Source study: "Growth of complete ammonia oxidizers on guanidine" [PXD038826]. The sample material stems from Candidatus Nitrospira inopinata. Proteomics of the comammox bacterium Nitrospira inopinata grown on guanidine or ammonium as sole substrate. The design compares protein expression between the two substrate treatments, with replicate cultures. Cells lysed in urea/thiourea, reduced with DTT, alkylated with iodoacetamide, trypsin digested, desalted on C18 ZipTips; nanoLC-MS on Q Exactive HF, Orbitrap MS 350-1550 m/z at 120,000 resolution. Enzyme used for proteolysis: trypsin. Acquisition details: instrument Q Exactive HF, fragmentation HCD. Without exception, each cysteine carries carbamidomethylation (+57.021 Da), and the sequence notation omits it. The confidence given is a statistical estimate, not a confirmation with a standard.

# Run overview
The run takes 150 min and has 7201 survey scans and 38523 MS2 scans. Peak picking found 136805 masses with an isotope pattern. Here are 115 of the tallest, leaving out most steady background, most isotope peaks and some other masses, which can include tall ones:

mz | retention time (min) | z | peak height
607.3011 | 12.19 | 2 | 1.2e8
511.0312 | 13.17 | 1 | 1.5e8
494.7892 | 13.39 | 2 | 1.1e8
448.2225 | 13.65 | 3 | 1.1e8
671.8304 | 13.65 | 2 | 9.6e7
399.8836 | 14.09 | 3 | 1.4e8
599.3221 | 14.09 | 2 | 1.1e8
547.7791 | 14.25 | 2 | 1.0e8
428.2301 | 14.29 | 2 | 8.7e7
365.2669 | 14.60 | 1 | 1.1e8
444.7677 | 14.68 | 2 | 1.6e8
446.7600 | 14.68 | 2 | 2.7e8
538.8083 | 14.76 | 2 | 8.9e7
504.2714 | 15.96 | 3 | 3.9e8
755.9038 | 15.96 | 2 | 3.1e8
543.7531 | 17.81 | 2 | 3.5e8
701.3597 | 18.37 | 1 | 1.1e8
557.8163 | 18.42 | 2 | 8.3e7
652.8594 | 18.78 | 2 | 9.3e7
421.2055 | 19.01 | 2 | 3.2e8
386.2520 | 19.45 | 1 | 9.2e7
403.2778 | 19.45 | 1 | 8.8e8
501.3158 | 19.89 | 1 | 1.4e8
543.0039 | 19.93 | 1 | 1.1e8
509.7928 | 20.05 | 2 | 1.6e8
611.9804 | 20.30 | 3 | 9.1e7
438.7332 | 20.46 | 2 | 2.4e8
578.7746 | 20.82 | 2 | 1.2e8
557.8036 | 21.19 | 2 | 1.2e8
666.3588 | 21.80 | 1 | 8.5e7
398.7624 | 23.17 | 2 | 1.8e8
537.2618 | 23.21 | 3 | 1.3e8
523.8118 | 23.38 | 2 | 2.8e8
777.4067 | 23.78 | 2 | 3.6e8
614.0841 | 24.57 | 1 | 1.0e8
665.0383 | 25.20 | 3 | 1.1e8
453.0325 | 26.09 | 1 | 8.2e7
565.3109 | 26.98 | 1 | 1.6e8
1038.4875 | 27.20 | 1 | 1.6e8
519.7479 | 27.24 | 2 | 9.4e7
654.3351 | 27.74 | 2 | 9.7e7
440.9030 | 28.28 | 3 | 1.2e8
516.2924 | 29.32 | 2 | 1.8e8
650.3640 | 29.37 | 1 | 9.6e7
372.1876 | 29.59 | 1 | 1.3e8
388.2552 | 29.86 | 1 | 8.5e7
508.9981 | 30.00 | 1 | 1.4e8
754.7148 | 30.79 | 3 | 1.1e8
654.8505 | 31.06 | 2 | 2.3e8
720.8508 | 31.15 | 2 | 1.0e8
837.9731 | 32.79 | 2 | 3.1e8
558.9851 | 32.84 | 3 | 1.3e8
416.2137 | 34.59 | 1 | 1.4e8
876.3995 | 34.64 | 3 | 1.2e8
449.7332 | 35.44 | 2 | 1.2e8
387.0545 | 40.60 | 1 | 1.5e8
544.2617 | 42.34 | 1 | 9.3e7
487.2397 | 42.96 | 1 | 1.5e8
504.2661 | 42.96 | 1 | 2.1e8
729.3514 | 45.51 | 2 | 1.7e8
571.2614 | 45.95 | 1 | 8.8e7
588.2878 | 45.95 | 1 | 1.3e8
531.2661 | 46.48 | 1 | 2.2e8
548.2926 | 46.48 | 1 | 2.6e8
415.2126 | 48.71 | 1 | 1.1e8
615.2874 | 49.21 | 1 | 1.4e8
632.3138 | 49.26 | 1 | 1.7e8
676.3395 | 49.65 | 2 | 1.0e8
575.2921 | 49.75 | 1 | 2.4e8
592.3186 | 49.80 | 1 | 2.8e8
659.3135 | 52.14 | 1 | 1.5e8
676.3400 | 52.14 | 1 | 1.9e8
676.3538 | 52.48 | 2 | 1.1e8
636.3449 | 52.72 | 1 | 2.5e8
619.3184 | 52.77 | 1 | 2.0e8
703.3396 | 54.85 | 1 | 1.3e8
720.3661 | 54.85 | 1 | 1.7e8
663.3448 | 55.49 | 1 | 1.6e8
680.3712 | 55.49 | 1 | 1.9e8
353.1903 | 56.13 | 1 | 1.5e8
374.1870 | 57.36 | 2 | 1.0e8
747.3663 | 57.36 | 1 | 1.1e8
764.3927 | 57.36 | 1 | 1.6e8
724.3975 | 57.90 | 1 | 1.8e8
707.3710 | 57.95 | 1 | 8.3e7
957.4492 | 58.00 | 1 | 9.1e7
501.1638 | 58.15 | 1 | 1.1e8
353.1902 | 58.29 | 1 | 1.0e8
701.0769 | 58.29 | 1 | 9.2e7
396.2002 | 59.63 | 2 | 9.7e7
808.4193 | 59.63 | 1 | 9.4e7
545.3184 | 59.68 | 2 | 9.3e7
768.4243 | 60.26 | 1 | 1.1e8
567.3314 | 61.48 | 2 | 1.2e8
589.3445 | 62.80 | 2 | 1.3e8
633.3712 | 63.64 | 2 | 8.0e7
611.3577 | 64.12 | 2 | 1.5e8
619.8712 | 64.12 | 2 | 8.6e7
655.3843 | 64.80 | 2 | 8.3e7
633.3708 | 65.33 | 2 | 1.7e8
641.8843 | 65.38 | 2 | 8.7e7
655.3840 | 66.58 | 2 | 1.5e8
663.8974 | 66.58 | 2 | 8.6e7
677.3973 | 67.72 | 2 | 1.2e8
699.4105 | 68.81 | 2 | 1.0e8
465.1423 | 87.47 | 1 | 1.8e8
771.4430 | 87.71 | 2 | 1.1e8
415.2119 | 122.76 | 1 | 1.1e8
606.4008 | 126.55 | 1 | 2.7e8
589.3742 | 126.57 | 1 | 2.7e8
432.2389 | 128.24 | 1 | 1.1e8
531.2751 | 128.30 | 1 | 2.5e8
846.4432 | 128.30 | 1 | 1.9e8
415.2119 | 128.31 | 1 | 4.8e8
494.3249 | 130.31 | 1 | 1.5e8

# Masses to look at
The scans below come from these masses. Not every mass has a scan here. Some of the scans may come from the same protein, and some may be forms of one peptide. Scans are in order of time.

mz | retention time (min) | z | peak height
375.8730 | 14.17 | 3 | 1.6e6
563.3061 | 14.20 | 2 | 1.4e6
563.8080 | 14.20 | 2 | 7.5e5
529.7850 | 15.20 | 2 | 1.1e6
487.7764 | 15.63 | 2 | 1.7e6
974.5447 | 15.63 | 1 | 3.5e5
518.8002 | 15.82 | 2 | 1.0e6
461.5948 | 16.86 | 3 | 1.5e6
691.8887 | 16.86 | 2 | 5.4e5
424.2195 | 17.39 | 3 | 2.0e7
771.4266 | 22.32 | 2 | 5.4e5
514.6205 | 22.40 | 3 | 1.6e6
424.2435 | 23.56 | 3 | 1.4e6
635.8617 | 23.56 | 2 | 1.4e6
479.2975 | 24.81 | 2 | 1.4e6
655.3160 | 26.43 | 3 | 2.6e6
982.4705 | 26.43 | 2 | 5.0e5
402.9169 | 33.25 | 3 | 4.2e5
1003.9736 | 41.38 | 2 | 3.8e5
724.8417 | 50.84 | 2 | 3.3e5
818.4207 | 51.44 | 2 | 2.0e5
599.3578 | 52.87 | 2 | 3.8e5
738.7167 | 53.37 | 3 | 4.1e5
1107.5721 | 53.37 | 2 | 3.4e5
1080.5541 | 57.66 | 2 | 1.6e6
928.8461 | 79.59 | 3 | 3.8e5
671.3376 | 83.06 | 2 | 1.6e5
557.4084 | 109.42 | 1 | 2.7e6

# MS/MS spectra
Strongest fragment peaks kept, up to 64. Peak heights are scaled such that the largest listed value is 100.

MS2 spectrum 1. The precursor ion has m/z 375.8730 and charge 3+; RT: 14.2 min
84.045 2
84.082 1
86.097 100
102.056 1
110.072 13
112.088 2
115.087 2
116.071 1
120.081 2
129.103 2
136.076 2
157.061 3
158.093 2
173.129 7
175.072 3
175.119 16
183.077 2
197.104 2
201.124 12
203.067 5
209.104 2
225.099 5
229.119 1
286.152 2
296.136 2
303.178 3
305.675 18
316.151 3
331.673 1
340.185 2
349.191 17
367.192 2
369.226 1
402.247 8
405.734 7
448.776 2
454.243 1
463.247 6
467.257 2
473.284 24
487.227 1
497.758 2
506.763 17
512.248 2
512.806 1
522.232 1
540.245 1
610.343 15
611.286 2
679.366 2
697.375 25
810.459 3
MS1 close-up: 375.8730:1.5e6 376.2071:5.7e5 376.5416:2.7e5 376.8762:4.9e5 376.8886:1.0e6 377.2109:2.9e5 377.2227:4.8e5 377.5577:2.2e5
Proposed peptides:
* ISDISHAVQR | 99%
Labelled peaks:
- immonium L/I, 86.097
- y6, 697.375
- y4, 473.284
- y5^2+, 305.675
- y6^2+, 349.191
- y9^2+, 506.763
- y1, 175.119
- y5, 610.343
- immonium H, 110.072
- b2, 201.124
- y3, 402.247
- y7^2+, 405.734
- a2, 173.129
- y8^2+, 463.247
- int. SD, 203.067
- int. SH, 225.099
- y7, 810.459
- b3, 316.151
- y2, 303.178
- int. SD-28, 175.072
- int. HA, 209.104
- y9-18^2+, 497.758
- int. SHA, 296.136
- y1-17, 158.093
- y6-18, 679.366
- y2-17, 286.152
- immonium R-17, 112.088
- y6-18^2+, 340.185
- immonium Q-17, 84.045
- int. SH-28, 197.104
- y8-18^2+, 454.243
- int. DI, 229.119

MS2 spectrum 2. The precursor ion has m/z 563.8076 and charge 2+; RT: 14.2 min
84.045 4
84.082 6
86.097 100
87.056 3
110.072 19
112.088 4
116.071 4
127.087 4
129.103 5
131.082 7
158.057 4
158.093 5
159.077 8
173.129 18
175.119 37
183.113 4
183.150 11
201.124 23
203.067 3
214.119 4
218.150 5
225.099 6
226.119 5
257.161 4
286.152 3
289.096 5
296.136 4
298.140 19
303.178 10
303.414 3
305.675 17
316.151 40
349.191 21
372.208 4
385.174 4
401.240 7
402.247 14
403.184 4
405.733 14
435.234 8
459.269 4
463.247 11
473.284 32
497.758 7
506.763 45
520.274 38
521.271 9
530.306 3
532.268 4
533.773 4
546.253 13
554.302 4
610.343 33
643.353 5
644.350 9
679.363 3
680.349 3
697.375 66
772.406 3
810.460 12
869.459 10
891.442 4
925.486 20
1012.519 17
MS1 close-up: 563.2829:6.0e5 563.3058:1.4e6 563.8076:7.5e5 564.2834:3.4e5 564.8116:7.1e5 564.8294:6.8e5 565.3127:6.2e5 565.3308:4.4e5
Proposed peptides:
* ISDISHAVQR isolated at M+1 | 99%
Labelled peaks:
- immonium L/I, 86.097
- y6, 697.375
- y9^2+, 506.763
- b3, 316.151
- y1, 175.119
- y5, 610.343
- y4, 473.284
- b2, 201.124
- y6^2+, 349.191
- y8, 925.486
- immonium H, 110.072
- b3-18, 298.140
- a2, 173.129
- y9, 1012.519
- y5^2+, 305.675
- y7^2+, 405.733
- y3, 402.247
- y7, 810.460
- y8^2+, 463.247
- y2, 303.178
- y9-18^2+, 497.758
- int. SH, 225.099
- y1-17, 158.093
- b2-18, 183.113
- int. SHA, 296.136
- precursor-18^2+, 554.302
- int. SDIS, 403.184
- immonium R-17, 112.088
- immonium Q-17, 84.045
- y2-17, 286.152
- y6-17, 680.349
- int. SD, 203.067
- y6-18, 679.363

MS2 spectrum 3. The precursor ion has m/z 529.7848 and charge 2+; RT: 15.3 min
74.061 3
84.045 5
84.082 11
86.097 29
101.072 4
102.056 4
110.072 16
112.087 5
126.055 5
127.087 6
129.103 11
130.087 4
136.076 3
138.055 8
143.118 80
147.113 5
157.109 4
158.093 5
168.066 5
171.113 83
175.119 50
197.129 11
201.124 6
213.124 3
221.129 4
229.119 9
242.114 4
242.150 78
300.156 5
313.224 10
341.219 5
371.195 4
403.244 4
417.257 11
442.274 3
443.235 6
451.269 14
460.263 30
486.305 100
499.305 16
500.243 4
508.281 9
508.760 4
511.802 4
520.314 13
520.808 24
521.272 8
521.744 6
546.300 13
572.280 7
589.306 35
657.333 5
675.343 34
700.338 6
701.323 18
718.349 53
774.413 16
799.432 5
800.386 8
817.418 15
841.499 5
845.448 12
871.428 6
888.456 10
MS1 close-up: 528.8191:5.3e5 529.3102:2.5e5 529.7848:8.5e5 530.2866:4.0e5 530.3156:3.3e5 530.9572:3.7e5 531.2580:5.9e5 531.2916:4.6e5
Proposed peptides:
* GLAVEEGGK[Carbamyl]R | 85%
Labelled peaks:
- b2, 171.113
- a2, 143.118
- b3, 242.150
- y6, 718.349
- y1, 175.119
- y5, 589.306
- y4, 460.263
- immonium L/I, 86.097
- y6-17, 701.323
- y7, 817.418
- y8, 888.456
- a4, 313.224
- int. VE, 229.119
- precursor-17^2+, 521.272
- y7-17, 800.386
- y5-17, 572.280
- y8-17, 871.428
- int. VE-28, 201.124
- y6-18, 700.338
- y4-17, 443.235
- y1-17, 158.093
- immonium R-17, 112.087
- immonium E-18, 84.045
- b4, 341.219
- int. AVE, 300.156
- y3, 403.244
- y1-18, 157.109
- immonium E, 102.056

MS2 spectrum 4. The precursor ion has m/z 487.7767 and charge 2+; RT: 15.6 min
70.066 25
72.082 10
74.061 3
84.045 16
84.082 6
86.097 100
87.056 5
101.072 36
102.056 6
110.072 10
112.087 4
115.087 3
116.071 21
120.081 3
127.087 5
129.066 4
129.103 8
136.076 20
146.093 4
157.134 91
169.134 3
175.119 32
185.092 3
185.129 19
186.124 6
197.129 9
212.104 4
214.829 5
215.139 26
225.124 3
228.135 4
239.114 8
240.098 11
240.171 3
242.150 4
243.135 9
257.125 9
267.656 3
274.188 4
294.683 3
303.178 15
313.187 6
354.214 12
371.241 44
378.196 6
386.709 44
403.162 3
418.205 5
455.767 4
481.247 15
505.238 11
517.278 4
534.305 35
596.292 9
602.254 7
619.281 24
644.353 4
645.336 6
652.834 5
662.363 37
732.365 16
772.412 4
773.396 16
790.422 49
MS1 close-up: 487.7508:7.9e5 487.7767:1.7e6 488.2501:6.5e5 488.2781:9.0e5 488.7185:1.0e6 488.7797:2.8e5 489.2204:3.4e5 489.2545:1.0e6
Proposed peptides:
* AIQQYPVR | 99%
Labelled peaks:
- immonium L/I, 86.097
- a2, 157.134
- y6, 790.422
- y3, 371.241
- y5, 662.363
- immonium Q, 101.072
- y4, 534.305
- y1, 175.119
- immonium P, 70.066
- immonium Y, 136.076
- b2, 185.129
- immonium Q-17, 84.045
- y6-17, 773.396
- y3-17, 354.214
- immonium V, 72.082
- int. PV, 197.129
- int. QQ, 257.125
- b3, 313.187
- y5-17, 645.336
- int. IQ, 242.150
- y2, 274.188
- immonium R-17, 112.087
- y4-17, 517.278
- int. PV-28, 169.134
- y4^2+, 267.656

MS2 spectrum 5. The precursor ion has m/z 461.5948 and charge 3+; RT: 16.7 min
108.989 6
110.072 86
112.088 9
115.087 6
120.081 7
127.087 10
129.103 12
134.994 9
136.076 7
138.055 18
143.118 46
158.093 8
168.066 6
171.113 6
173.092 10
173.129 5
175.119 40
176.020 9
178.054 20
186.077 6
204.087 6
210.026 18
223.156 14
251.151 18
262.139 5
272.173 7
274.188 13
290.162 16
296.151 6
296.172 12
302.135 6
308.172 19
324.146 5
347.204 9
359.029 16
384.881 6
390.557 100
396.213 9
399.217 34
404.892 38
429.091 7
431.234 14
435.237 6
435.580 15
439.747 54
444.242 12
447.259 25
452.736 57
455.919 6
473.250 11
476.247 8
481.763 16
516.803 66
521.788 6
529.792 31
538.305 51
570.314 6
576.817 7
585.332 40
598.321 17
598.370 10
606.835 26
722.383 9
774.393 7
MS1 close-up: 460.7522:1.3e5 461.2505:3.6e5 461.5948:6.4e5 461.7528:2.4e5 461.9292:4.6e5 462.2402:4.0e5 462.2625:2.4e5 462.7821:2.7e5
Proposed peptides:
* GLHLK[Carbamyl]AERYPR | 90%
Labelled peaks:
- immonium H, 110.072
- y8^2+, 538.305
- a2, 143.118
- y1, 175.119
- y9^3+, 404.892
- y8-17^2+, 529.792
- y9^2+, 606.835
- b3, 308.172
- y9-17^2+, 598.321
- b3-18, 290.162
- y7^2+, 481.763
- y4^2+, 296.172
- y7-17^2+, 473.250
- immonium R-17, 112.088
- y6^2+, 396.213
- y1-17, 158.093
- immonium Y, 136.076
- y2, 272.173
- y6-17, 774.393
- precursor-17^3+, 455.919
- b2, 171.113
- y3, 435.237

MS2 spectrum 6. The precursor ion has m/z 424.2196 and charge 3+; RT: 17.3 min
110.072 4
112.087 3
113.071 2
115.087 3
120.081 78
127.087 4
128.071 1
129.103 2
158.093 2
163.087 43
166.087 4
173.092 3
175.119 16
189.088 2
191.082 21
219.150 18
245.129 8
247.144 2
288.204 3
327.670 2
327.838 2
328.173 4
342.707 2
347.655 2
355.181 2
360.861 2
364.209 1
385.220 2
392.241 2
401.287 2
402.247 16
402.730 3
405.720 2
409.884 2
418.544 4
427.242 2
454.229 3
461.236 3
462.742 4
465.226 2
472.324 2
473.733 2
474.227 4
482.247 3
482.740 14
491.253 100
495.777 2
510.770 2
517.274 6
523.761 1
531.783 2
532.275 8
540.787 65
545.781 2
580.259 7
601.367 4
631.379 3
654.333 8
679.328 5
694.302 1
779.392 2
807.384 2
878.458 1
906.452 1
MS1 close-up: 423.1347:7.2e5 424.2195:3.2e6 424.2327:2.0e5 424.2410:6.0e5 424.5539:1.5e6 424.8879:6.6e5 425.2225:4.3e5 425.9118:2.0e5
Proposed peptides: unidentified

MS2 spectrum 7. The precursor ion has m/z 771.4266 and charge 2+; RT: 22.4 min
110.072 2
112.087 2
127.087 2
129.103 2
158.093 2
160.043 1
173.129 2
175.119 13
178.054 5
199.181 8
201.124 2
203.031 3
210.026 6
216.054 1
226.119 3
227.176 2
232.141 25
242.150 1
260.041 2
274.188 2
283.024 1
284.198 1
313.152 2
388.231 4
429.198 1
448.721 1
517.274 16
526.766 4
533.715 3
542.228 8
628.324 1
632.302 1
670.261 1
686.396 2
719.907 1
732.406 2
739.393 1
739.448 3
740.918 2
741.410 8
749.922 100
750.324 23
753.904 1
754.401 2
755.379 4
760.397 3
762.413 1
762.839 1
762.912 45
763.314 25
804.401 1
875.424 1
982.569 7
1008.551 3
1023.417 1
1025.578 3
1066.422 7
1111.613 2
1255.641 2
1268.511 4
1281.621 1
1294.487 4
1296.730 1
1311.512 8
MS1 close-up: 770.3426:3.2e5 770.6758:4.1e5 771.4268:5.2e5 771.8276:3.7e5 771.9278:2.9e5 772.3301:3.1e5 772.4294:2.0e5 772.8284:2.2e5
Proposed peptides:
* [Carbamyl]-LIGALRDKDENVR | 80%
Labelled peaks:
- precursor-17^2+, 762.912
- y4, 517.274
- y1, 175.119
- y3, 388.231
- b9, 1025.578
- y6, 760.397
- b9-17, 1008.551
- a1, 129.103
- y1-17, 158.093
- y11-17, 1255.641
- immonium R-17, 112.087
- y2, 274.188
- y7, 875.424
- int. IGA, 242.150
- y5, 632.302
- precursor-18^2+, 762.413
- y11-17^2+, 628.324

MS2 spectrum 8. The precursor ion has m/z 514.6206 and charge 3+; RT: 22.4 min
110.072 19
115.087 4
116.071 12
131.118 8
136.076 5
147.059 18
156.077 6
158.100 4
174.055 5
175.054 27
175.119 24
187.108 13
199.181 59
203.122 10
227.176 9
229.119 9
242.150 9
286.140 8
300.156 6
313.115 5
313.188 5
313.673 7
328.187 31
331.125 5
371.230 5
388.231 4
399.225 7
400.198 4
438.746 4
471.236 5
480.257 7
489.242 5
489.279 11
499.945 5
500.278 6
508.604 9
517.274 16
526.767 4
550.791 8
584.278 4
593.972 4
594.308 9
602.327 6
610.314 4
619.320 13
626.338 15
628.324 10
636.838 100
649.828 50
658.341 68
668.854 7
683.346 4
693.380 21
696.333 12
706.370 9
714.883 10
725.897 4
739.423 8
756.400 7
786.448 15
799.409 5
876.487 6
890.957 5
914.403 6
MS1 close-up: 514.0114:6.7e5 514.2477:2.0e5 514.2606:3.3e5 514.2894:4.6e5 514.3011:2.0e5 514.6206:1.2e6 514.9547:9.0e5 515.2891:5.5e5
Proposed peptides:
* LIGALRDK[Carbamyl]DENVR | 80%
Labelled peaks:
- y11^2+, 658.341
- a2, 199.181
- y11-17^2+, 649.828
- y1, 175.119
- y4, 517.274
- y12^2+, 714.883
- y12-17^2+, 706.370
- b2, 227.176
- y9^2+, 594.308
- int. IGA, 242.150
- y3, 388.231

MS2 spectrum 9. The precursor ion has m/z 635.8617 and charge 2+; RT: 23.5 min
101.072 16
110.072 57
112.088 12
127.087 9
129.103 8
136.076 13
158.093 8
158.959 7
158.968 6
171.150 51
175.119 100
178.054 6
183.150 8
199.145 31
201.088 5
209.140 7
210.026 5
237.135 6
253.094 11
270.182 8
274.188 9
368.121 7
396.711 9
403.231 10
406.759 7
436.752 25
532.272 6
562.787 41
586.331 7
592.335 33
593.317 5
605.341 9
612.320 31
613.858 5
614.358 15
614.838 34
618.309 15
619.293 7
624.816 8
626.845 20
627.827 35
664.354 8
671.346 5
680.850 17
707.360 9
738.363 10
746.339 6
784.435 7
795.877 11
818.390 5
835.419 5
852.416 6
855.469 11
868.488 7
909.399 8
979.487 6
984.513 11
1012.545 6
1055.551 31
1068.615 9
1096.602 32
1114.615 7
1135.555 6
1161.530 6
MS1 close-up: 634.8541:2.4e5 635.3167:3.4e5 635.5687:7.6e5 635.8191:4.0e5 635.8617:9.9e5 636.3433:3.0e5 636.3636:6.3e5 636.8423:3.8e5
Proposed peptides:
* VVAEALREVER | 99%
Labelled peaks:
- y1, 175.119
- a2, 171.150
- b10, 1096.602
- b2, 199.145
- y9-17, 1055.551
- y7^2+, 436.752
- immonium R-17, 112.088
- y8-17, 984.513
- y7-17, 855.469
- y3, 403.231
- a10, 1068.615
- b3, 270.182
- y1-17, 158.093
- b8, 868.488
- y6-17, 784.435
- y10^2+, 586.331
- y4, 532.272
- y5-17, 671.346

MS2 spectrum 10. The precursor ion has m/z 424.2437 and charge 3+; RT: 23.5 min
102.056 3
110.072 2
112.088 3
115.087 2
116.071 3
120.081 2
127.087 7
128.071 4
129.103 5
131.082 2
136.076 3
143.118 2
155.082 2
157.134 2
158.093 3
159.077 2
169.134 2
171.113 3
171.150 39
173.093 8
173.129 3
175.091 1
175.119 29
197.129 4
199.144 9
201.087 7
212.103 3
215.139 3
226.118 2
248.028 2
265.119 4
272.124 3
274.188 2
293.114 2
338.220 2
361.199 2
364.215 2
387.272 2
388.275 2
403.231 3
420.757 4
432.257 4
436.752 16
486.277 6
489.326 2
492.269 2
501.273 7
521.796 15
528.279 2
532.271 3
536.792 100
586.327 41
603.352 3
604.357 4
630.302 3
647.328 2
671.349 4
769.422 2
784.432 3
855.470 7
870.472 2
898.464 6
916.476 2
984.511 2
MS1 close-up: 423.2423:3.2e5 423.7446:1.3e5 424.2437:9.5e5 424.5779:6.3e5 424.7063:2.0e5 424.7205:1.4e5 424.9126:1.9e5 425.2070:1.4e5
The same neutral mass as scan 9, in a different charge state and at about the same time. The peaks in common include that scan's b2, y1, y3, y4, y7^2+ and y10^2+.
Proposed peptides:
* VVAEALREVER | 99%
Labelled peaks:
- y9^2+, 536.792
- y10^2+, 586.327
- a2, 171.150
- y1, 175.119
- y7^2+, 436.752
- b2, 199.144
- int. AE-28, 173.093
- y8^2+, 501.273
- int. AE, 201.087
- y7-17, 855.470
- y5-17, 671.349
- immonium R-17, 112.088
- y6-17, 784.432
- y4, 532.271
- y1-17, 158.093
- immonium E, 102.056
- int. AEA, 272.124
- y3, 403.231
- int. VA, 171.113
- int. VA-28, 143.118
- y9-17^2+, 528.279
- y8-17, 984.511
- y8-18^2+, 492.269

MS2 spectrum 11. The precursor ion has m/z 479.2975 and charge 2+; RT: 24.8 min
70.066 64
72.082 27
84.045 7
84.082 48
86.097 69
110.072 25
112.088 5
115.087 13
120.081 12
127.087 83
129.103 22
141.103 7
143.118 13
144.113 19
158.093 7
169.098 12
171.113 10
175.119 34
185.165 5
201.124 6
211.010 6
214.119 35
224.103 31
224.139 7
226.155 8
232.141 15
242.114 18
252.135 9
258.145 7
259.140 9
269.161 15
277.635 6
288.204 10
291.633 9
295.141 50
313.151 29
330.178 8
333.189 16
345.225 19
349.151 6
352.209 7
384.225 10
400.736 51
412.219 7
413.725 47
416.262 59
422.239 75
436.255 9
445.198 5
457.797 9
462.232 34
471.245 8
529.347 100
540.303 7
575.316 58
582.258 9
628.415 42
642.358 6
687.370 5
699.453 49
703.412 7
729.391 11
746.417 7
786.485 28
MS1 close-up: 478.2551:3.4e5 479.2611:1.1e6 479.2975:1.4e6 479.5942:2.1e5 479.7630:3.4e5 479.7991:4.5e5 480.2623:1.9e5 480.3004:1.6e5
Proposed peptides:
* [Carbamyl]-KSAVLALGR | 60%
* K[Carbamyl]SAVLALGR | 30%
Labelled peaks (top candidate):
- y5, 529.347
- immonium L/I, 86.097
- y4, 416.262
- y7, 699.453
- immonium K-17, 84.082
- y6, 628.415
- y1, 175.119
- b3-17, 313.151
- y8, 786.485
- immonium V, 72.082
- y3, 345.225
- a1, 144.113
- b2-17, 242.114
- y2, 232.141
- b2, 259.140
- b3, 330.178
- b4-17, 412.219
- y1-17, 158.093
- int. SAV, 258.145
- immonium R-17, 112.088

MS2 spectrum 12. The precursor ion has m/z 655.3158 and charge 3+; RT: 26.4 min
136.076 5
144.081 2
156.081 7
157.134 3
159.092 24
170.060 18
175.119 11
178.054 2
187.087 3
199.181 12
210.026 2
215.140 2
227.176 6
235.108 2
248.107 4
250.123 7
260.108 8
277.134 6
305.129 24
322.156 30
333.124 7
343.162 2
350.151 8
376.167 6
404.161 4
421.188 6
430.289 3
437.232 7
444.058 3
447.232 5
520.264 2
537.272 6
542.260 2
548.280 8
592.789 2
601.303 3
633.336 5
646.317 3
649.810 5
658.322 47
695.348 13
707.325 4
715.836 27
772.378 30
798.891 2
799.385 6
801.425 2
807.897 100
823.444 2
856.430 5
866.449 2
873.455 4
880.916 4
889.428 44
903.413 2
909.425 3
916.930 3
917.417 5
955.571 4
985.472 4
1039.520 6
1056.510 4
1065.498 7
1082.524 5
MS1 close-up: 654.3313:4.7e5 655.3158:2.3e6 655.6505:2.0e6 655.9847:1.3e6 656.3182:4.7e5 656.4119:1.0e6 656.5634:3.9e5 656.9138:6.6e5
Proposed peptides:
* WYAIDNQAEGQEEVRR | 99%
Labelled peaks:
- y14^2+, 807.897
- y11^2+, 658.322
- y15^2+, 889.428
- y13^2+, 772.378
- a2, 322.156
- y12^2+, 715.836
- immonium W, 159.092
- y1, 175.119
- b2, 350.151
- y7^2+, 437.232
- y14-17^2+, 799.385
- b3, 421.188
- y9^2+, 537.272
- y11-17^2+, 649.810
- y7-17, 856.430
- immonium Y, 136.076
- y9-17, 1056.510
- y8-17, 985.472
- y7, 873.455
- y12-17^2+, 707.325
- y15-17^2+, 880.916
- y10^2+, 601.303
- y3, 430.289
- y14-18^2+, 798.891
- y10-17^2+, 592.789
- int. YA, 235.108
- int. IDN, 343.162

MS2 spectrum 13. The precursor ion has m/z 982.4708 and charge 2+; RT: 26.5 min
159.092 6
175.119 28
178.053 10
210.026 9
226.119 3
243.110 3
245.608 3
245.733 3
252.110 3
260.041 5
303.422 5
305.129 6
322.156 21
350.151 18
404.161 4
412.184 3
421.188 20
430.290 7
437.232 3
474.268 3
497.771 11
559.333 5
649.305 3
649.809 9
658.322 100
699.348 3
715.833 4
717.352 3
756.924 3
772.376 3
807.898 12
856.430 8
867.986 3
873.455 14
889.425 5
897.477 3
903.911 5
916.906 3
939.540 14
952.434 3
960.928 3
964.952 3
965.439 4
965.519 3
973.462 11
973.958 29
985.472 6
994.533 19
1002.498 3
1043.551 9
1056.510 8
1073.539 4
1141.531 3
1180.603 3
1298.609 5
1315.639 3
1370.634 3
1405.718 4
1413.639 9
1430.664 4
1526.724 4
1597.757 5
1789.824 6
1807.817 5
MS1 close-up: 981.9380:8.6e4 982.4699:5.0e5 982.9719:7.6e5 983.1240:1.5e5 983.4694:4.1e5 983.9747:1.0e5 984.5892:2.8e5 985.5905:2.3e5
The same neutral mass as scan 12, in a different charge state and at about the same time. The peaks in common include that scan's y1, y3, y7, y11^2+, y12^2+, y13^2+, y14^2+ and y15^2+.
Proposed peptides:
* WYAIDNQAEGQEEVRR | 99%
Labelled peaks:
- y11^2+, 658.322
- precursor-17^2+, 973.958
- y1, 175.119
- a2, 322.156
- b3, 421.188
- b2, 350.151
- y7, 873.455
- y14^2+, 807.898
- precursor-18^2+, 973.462
- y11-17^2+, 649.809
- y12-17, 1413.639
- y9-17, 1056.510
- y7-17, 856.430
- y3, 430.290
- y8-17, 985.472
- b15, 1789.824
- immonium W, 159.092
- y15^2+, 889.425
- y4, 559.333
- y14-17, 1597.757
- y11-17, 1298.609
- y13-17, 1526.724
- y12^2+, 715.833
- y12, 1430.664
- y9, 1073.539
- y13^2+, 772.376
- b5, 649.305
- y11, 1315.639
- int. NQ, 243.110
- y8, 1002.498

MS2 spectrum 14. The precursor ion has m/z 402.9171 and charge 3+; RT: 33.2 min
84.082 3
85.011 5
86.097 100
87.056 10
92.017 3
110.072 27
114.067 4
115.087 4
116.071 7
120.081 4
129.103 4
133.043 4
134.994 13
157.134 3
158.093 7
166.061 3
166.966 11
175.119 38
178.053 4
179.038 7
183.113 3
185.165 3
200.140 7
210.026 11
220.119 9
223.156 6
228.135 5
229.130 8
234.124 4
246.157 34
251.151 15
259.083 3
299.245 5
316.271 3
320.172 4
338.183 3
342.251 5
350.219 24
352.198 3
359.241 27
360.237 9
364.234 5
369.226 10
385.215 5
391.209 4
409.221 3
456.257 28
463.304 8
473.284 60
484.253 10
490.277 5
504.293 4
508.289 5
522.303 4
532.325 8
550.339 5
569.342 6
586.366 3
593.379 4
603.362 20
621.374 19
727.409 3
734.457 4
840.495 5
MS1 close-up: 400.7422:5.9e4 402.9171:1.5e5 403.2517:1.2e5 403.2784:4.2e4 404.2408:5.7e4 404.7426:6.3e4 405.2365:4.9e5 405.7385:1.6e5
Proposed peptides:
* VLHLSALNLAR | 99%
Labelled peaks:
- immonium L/I, 86.097
- y4, 473.284
- y1, 175.119
- y2, 246.157
- y4-17, 456.257
- y3, 359.241
- immonium H, 110.072
- b3, 350.219
- b6-18, 603.362
- b6, 621.374
- int. LH, 251.151
- immonium N, 87.056
- b4, 463.304
- y2-17, 229.130
- b5-18, 532.325
- y1-17, 158.093
- int. LN-28, 200.140
- y5-17, 569.342
- int. LH-28, 223.156
- b5, 550.339
- int. LHL, 364.234
- y8-17, 840.495
- int. LN, 228.135
- a6, 593.379
- int. HLS-18, 320.172
- b7, 734.457
- a2, 185.165
- y5, 586.366
- int. HLS, 338.183
- y7-17, 727.409
- int. HLSA, 409.221

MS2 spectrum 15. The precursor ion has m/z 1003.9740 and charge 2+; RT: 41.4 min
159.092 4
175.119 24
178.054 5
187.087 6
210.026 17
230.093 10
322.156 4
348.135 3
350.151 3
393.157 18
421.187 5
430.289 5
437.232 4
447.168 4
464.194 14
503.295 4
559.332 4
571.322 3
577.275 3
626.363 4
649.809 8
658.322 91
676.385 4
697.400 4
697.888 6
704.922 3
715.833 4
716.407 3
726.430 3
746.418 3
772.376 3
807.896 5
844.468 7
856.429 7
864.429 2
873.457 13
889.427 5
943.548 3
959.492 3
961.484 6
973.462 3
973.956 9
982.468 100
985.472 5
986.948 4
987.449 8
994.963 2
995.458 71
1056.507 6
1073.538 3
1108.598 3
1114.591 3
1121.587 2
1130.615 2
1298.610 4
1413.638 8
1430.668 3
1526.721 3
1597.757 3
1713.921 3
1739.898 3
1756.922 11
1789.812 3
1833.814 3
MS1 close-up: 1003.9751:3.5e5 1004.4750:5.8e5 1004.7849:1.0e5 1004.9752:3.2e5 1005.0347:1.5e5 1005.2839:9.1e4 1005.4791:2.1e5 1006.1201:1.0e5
Relative to scan 13, the neutral mass is about 43.01 Da heavier. Recurring here: scan 13's y7, y9, y11^2+, y12, y12^2+, y13^2+, y14^2+ and y15^2+. Shifted by that mass: that scan's b2 to 393.157, b3 to 464.194.
Proposed peptides:
* [Carbamyl]-WYAIDNQAEGQEEVRR | 90%
Labelled peaks:
- y11^2+, 658.322
- precursor-17^2+, 995.458
- y1, 175.119
- b2, 393.157
- b3, 464.194
- y7, 873.457
- b1, 230.093
- y12-17, 1413.638
- y11-17^2+, 649.809
- y7-17, 856.429
- y9-17, 1056.507
- y3, 430.289
- y8-17, 985.472
- y14^2+, 807.896
- y15^2+, 889.427
- y4, 559.332
- y12^2+, 715.833
- immonium W, 159.092
- y11-17, 1298.610
- y14-17, 1597.757
- y13-17, 1526.721
- y13^2+, 772.376
- y12, 1430.668
- b4, 577.275
- y9, 1073.538
- precursor-18^2+, 994.963

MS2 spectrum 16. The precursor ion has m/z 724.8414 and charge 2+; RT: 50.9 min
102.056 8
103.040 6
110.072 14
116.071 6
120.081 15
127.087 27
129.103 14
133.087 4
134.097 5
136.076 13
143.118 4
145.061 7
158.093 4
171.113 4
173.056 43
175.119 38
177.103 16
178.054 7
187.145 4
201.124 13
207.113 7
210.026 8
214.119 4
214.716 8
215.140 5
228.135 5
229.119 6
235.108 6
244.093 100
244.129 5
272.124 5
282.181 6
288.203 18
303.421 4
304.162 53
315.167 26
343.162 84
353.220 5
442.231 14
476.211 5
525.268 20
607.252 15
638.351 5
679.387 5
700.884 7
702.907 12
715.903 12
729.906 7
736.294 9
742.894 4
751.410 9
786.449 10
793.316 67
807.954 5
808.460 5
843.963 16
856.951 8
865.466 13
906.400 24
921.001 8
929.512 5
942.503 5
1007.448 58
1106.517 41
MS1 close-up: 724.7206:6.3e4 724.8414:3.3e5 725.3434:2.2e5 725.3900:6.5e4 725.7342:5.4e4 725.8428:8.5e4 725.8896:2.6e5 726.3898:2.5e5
Proposed peptides:
* [Carbamyl]-EAVVTLGEMGDER | 90%
Labelled peaks:
- b2, 244.093
- b3, 343.162
- y7, 793.316
- y9, 1007.448
- y2, 304.162
- b1, 173.056
- y10, 1106.517
- y1, 175.119
- a3, 315.167
- y8, 906.400
- b5-18, 525.268
- y5, 607.252
- b4, 442.231
- int. VT, 201.124
- y6, 736.294
- immonium E, 102.056
- a1, 145.061
- y4, 476.211
- int. TL, 215.140
- b6-18, 638.351
- int. AV, 171.113
- int. AV-28, 143.118
- int. TL-28, 187.145
- y1-17, 158.093

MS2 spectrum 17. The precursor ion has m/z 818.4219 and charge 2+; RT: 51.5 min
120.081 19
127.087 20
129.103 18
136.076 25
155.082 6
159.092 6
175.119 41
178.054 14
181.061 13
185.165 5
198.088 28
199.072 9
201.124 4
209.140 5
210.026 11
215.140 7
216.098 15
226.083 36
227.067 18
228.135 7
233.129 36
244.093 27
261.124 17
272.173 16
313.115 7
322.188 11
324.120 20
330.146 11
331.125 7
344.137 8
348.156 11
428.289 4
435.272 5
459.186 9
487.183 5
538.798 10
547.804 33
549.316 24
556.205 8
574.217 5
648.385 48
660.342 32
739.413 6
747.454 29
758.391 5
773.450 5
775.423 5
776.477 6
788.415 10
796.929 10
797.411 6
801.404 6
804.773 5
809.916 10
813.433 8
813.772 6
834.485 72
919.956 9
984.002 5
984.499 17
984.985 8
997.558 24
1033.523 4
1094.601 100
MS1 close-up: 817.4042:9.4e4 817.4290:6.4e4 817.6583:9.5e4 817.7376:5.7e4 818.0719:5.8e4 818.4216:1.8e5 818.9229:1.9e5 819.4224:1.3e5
Proposed peptides: no reliable match

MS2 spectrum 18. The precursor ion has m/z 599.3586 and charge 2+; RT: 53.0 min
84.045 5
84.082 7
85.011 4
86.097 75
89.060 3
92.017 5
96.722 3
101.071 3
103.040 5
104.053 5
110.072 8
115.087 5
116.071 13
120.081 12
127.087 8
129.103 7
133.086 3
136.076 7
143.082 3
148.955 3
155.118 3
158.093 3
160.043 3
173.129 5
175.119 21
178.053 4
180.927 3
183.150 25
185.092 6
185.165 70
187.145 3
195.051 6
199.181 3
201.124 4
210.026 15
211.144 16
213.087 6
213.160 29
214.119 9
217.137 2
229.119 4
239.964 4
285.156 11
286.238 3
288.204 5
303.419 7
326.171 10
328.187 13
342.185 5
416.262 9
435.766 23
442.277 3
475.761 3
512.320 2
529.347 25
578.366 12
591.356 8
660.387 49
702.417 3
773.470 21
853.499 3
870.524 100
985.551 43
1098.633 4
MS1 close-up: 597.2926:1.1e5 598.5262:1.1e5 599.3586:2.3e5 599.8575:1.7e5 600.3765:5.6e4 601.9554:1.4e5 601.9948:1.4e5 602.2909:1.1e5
Proposed peptides:
* VLDPLMLQLR | 99%
Labelled peaks:
- y7, 870.524
- immonium L/I, 86.097
- a2, 185.165
- y5, 660.387
- y8, 985.551
- b2, 213.160
- int. PL-28, 183.150
- y4, 529.347
- y7^2+, 435.766
- y1, 175.119
- y6, 773.470
- int. PL, 211.144
- b3, 328.187
- int. LDP, 326.171
- y3, 416.262
- int. DP, 213.087
- int. DP-28, 185.092
- immonium Q-17, 84.045
- int. PLM, 342.185
- y2, 288.204
- immonium M, 104.053
- int. LD, 229.119
- y9, 1098.633
- int. LD-28, 201.124
- y7-17, 853.499
- immonium Q, 101.071
- y1-17, 158.093
- y4-17, 512.320

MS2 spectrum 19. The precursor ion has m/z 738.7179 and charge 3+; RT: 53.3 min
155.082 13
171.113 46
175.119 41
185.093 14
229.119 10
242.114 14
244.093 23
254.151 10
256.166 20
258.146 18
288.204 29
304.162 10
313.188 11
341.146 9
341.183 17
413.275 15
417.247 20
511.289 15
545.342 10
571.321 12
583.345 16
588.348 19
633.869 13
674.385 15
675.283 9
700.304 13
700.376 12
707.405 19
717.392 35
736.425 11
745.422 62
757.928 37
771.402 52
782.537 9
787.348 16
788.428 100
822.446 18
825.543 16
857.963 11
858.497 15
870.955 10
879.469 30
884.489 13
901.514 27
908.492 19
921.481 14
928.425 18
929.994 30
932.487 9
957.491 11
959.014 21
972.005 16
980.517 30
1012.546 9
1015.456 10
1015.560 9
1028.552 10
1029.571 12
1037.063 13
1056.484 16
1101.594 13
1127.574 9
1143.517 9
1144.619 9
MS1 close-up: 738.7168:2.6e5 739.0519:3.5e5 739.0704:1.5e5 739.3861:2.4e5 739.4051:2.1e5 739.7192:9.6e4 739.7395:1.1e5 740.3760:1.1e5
Proposed peptides:
* AVSPGVSTEELDQIAEK[Carbamyl]EIR | 90%
Labelled peaks:
- y6, 788.428
- y6-17, 771.402
- b2, 171.113
- y1, 175.119
- y5, 717.392
- y2, 288.204
- y7, 901.514
- y3, 417.247
- y4, 588.348
- b3, 258.146
- int. VSPG, 341.183
- b6, 511.289
- int. SPG, 242.114
- y7-17, 884.489
- y4-17, 571.321
- y8, 1029.571
- int. QIA, 313.188
- int. PGV, 254.151
- y8-17, 1012.546
- y9-17, 1127.574

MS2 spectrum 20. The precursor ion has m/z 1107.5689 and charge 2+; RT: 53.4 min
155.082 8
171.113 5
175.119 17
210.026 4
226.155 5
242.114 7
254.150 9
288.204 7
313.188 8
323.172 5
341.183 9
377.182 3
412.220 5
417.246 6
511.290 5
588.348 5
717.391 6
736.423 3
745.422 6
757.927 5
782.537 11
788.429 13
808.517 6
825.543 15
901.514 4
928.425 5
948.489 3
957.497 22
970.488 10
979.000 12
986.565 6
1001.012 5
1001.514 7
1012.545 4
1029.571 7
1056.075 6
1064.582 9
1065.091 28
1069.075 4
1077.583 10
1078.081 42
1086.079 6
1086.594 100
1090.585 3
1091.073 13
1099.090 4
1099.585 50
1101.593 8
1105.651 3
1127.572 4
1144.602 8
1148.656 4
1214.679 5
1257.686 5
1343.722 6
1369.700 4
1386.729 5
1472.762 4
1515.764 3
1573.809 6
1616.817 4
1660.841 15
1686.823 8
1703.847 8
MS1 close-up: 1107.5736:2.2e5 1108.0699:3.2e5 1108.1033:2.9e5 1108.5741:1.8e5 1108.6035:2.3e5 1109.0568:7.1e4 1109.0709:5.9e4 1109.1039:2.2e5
The same neutral mass as scan 19, in a different charge state and at about the same time. The peaks in common include scan 19's y1, y2, y3, y4, y5, y6, y7 and y8.
Proposed peptides:
* AVSPGVSTEELDQIAEK[Carbamyl]EIR | 90%
Labelled peaks:
- y1, 175.119
- y6, 788.429
- y17^2+, 979.000
- y17-17^2+, 970.488
- int. VSPG, 341.183
- int. PGV, 254.150
- y14-17, 1686.823
- y14, 1703.847
- int. QIA, 313.188
- y9, 1144.602
- y2, 288.204
- int. SPG, 242.114
- y8, 1029.571
- y5, 717.391
- y3, 417.246
- y11, 1386.729
- b2, 171.113
- y4, 588.348
- y10, 1257.686
- b5, 412.220
- b6, 511.290
- y8-17, 1012.545
- y7, 901.514
- y9-17, 1127.572
- y11-17, 1369.700
- y13, 1616.817
- y12, 1515.764

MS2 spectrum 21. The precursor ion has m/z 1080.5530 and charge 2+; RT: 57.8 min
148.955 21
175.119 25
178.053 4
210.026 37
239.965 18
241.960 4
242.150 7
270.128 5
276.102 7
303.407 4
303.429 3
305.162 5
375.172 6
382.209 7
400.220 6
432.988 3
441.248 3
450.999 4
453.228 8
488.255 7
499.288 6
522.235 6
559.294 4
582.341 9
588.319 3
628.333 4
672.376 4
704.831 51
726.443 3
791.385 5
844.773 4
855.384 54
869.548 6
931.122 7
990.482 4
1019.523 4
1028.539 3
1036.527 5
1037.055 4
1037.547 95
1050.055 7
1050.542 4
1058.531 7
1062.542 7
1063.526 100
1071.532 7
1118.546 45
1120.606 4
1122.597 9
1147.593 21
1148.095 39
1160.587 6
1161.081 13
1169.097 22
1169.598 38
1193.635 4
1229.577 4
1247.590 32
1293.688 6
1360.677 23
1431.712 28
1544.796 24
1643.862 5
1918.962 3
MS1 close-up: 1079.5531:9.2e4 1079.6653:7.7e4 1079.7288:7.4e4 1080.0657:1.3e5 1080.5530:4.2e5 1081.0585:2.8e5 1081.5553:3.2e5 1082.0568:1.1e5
Proposed peptides:
* LQSGMVLAIEPMVNMGGSAVR | 90%
Labelled peaks:
- y11, 1118.546
- y12, 1247.590
- y14, 1431.712
- y1, 175.119
- y15, 1544.796
- y13, 1360.677
- b11-17, 1122.597
- int. SGM, 276.102
- b2, 242.150
- int. SGMV, 375.172
- y16, 1643.862
- y8, 791.385
- y12-18, 1229.577
- y19, 1918.962

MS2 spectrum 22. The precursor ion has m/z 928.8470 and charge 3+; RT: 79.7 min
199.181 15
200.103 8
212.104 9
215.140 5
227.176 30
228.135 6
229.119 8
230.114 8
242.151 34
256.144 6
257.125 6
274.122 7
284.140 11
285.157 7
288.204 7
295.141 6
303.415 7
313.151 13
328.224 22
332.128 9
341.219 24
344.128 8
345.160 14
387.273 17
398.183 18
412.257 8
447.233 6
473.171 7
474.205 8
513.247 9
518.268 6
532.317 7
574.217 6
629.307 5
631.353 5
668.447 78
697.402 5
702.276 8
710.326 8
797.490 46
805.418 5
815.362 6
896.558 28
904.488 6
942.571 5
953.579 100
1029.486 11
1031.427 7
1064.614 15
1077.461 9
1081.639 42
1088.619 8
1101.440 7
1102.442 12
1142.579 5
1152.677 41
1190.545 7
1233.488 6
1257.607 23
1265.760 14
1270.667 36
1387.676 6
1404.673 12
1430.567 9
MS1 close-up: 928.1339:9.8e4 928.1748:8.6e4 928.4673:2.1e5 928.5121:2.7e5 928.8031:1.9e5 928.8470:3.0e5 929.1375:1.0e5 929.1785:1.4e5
Proposed peptides:
* ILTPMDETQLDFLLAQGVEPAIVLR isolated at M+2 | 99%
Labelled peaks:
- y9, 953.579
- y6, 668.447
- y7, 797.490
- y10, 1081.639
- y11, 1152.677
- int. QL, 242.151
- b2, 227.176
- y8, 896.558
- b11, 1257.607
- b3, 328.224
- y3, 387.273
- a2, 199.181
- y10-17, 1064.614
- y12, 1265.760
- b12, 1404.673
- b9, 1029.486
- int. TQ-18, 212.104
- int. AQ, 200.103
- int. TQ, 230.114
- int. PMDETQ, 702.276
- int. LD, 229.119
- int. PMD, 344.128
- int. PMDE, 473.171
- y2, 288.204
- y10-18^2+, 532.317
- int. QGV, 285.157
- int. AQG, 257.125
- int. PMDET, 574.217
- b10, 1142.579
- int. LT, 215.140

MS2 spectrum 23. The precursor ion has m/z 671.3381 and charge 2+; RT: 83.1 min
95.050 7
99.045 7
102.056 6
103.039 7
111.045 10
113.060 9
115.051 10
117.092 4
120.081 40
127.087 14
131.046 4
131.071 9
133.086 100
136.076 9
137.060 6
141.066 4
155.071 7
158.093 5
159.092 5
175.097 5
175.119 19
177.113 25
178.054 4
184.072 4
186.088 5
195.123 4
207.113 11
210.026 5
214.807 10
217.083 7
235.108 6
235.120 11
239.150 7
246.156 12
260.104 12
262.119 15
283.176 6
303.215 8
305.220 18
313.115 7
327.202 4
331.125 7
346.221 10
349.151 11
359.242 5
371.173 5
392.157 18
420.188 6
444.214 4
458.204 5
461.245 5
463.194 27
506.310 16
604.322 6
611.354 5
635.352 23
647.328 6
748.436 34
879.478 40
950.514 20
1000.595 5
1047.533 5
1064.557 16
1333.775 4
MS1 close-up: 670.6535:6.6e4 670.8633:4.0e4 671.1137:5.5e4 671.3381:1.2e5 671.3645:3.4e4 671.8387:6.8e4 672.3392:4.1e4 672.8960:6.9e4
Proposed peptides:
* [Carbamyl]-SFNAMLEFLAR | 90%
Labelled peaks:
- y7, 879.478
- immonium F, 120.081
- y6, 748.436
- b4, 463.194
- y5, 635.352
- y8, 950.514
- y1, 175.119
- b3, 392.157
- y4, 506.310
- y9, 1064.557
- y2, 246.156
- b2-18, 260.104
- immonium E, 102.056
- y9-17, 1047.533
- y3, 359.242
- y1-17, 158.093
- b1, 131.046

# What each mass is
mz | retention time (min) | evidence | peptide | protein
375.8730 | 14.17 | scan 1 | ISDISHAVQR | map
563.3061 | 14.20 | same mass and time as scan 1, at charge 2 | ISDISHAVQR | map
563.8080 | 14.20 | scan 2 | ISDISHAVQR isolated at M+1 | map
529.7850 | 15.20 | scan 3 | GLAVEEGGK[Carbamyl]R | Lipoprotein (A0A0S4KWE4)
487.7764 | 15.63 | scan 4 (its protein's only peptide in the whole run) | AIQQYPVR | PilT-like protein (A0A0S4KWM4) (rests on one peptide)
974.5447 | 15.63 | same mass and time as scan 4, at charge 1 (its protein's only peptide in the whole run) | AIQQYPVR | PilT-like protein (A0A0S4KWM4) (rests on one peptide)
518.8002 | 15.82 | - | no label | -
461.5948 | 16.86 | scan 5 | GLHLK[Carbamyl]AERYPR | Lipoprotein (A0A0S4KWE4)
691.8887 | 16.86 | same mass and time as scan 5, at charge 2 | GLHLK[Carbamyl]AERYPR | Lipoprotein (A0A0S4KWE4)
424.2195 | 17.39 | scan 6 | no label | -
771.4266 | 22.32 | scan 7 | [Carbamyl]-LIGALRDKDENVR (uncertain) | HEAT repeat domain-containing protein (A0A0S4KTN3), if the peptide is right
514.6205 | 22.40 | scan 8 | LIGALRDK[Carbamyl]DENVR (uncertain) | HEAT repeat domain-containing protein (A0A0S4KTN3), if the peptide is right
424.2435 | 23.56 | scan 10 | VVAEALREVER | map
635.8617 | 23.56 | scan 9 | VVAEALREVER | map
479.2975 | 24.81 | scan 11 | [Carbamyl]-KSAVLALGR (site uncertain) | HEAT repeat domain-containing protein (A0A0S4KTN3)
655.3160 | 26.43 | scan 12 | WYAIDNQAEGQEEVRR | Lipoprotein (A0A0S4KWE4)
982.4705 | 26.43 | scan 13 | WYAIDNQAEGQEEVRR | Lipoprotein (A0A0S4KWE4)
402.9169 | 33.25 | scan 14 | VLHLSALNLAR | Lipoprotein (A0A0S4KWE4)
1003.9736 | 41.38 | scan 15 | [Carbamyl]-WYAIDNQAEGQEEVRR | Lipoprotein (A0A0S4KWE4)
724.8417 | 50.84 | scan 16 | [Carbamyl]-EAVVTLGEMGDER | HEAT repeat domain-containing protein (A0A0S4KTN3)
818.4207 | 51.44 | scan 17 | no label | -
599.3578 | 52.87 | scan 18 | VLDPLMLQLR | HEAT repeat domain-containing protein (A0A0S4KTN3)
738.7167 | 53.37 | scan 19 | AVSPGVSTEELDQIAEK[Carbamyl]EIR | map
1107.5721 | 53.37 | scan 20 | AVSPGVSTEELDQIAEK[Carbamyl]EIR | map
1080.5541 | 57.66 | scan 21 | LQSGMVLAIEPMVNMGGSAVR | map
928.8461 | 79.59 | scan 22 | ILTPMDETQLDFLLAQGVEPAIVLR isolated at M+2 | Lipoprotein (A0A0S4KWE4)
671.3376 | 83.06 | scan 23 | [Carbamyl]-SFNAMLEFLAR | Lipoprotein (A0A0S4KWE4)
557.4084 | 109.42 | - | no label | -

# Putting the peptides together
- Scans 1, 2, 9, 10, 19, 20 and 21: 4 peptides of Methionine aminopeptidase (map, A0A0S4KU81, Candidatus Nitrospira). These scans cover residues 19-49, 143-152 and 192-212 of its 254 residues.
- Scans 3, 5, 12, 13, 14, 15, 22 and 23: 6 peptides of Lipoprotein (NITINOP_2737, A0A0S4KWE4, Candidatus Nitrospira). These scans cover residues 121-145, 150-159, 179-189, 256-266, 292-302 and 351-366 of its 398 residues.
- Scans 11, 16 and 18: 3 peptides of HEAT repeat domain-containing protein (NITINOP_1706, A0A0S4KTN3, Candidatus Nitrospira). These scans cover residues 89-101, 161-170 and 206-214 of its 288 residues. Scans 7 and 8 may belong here too.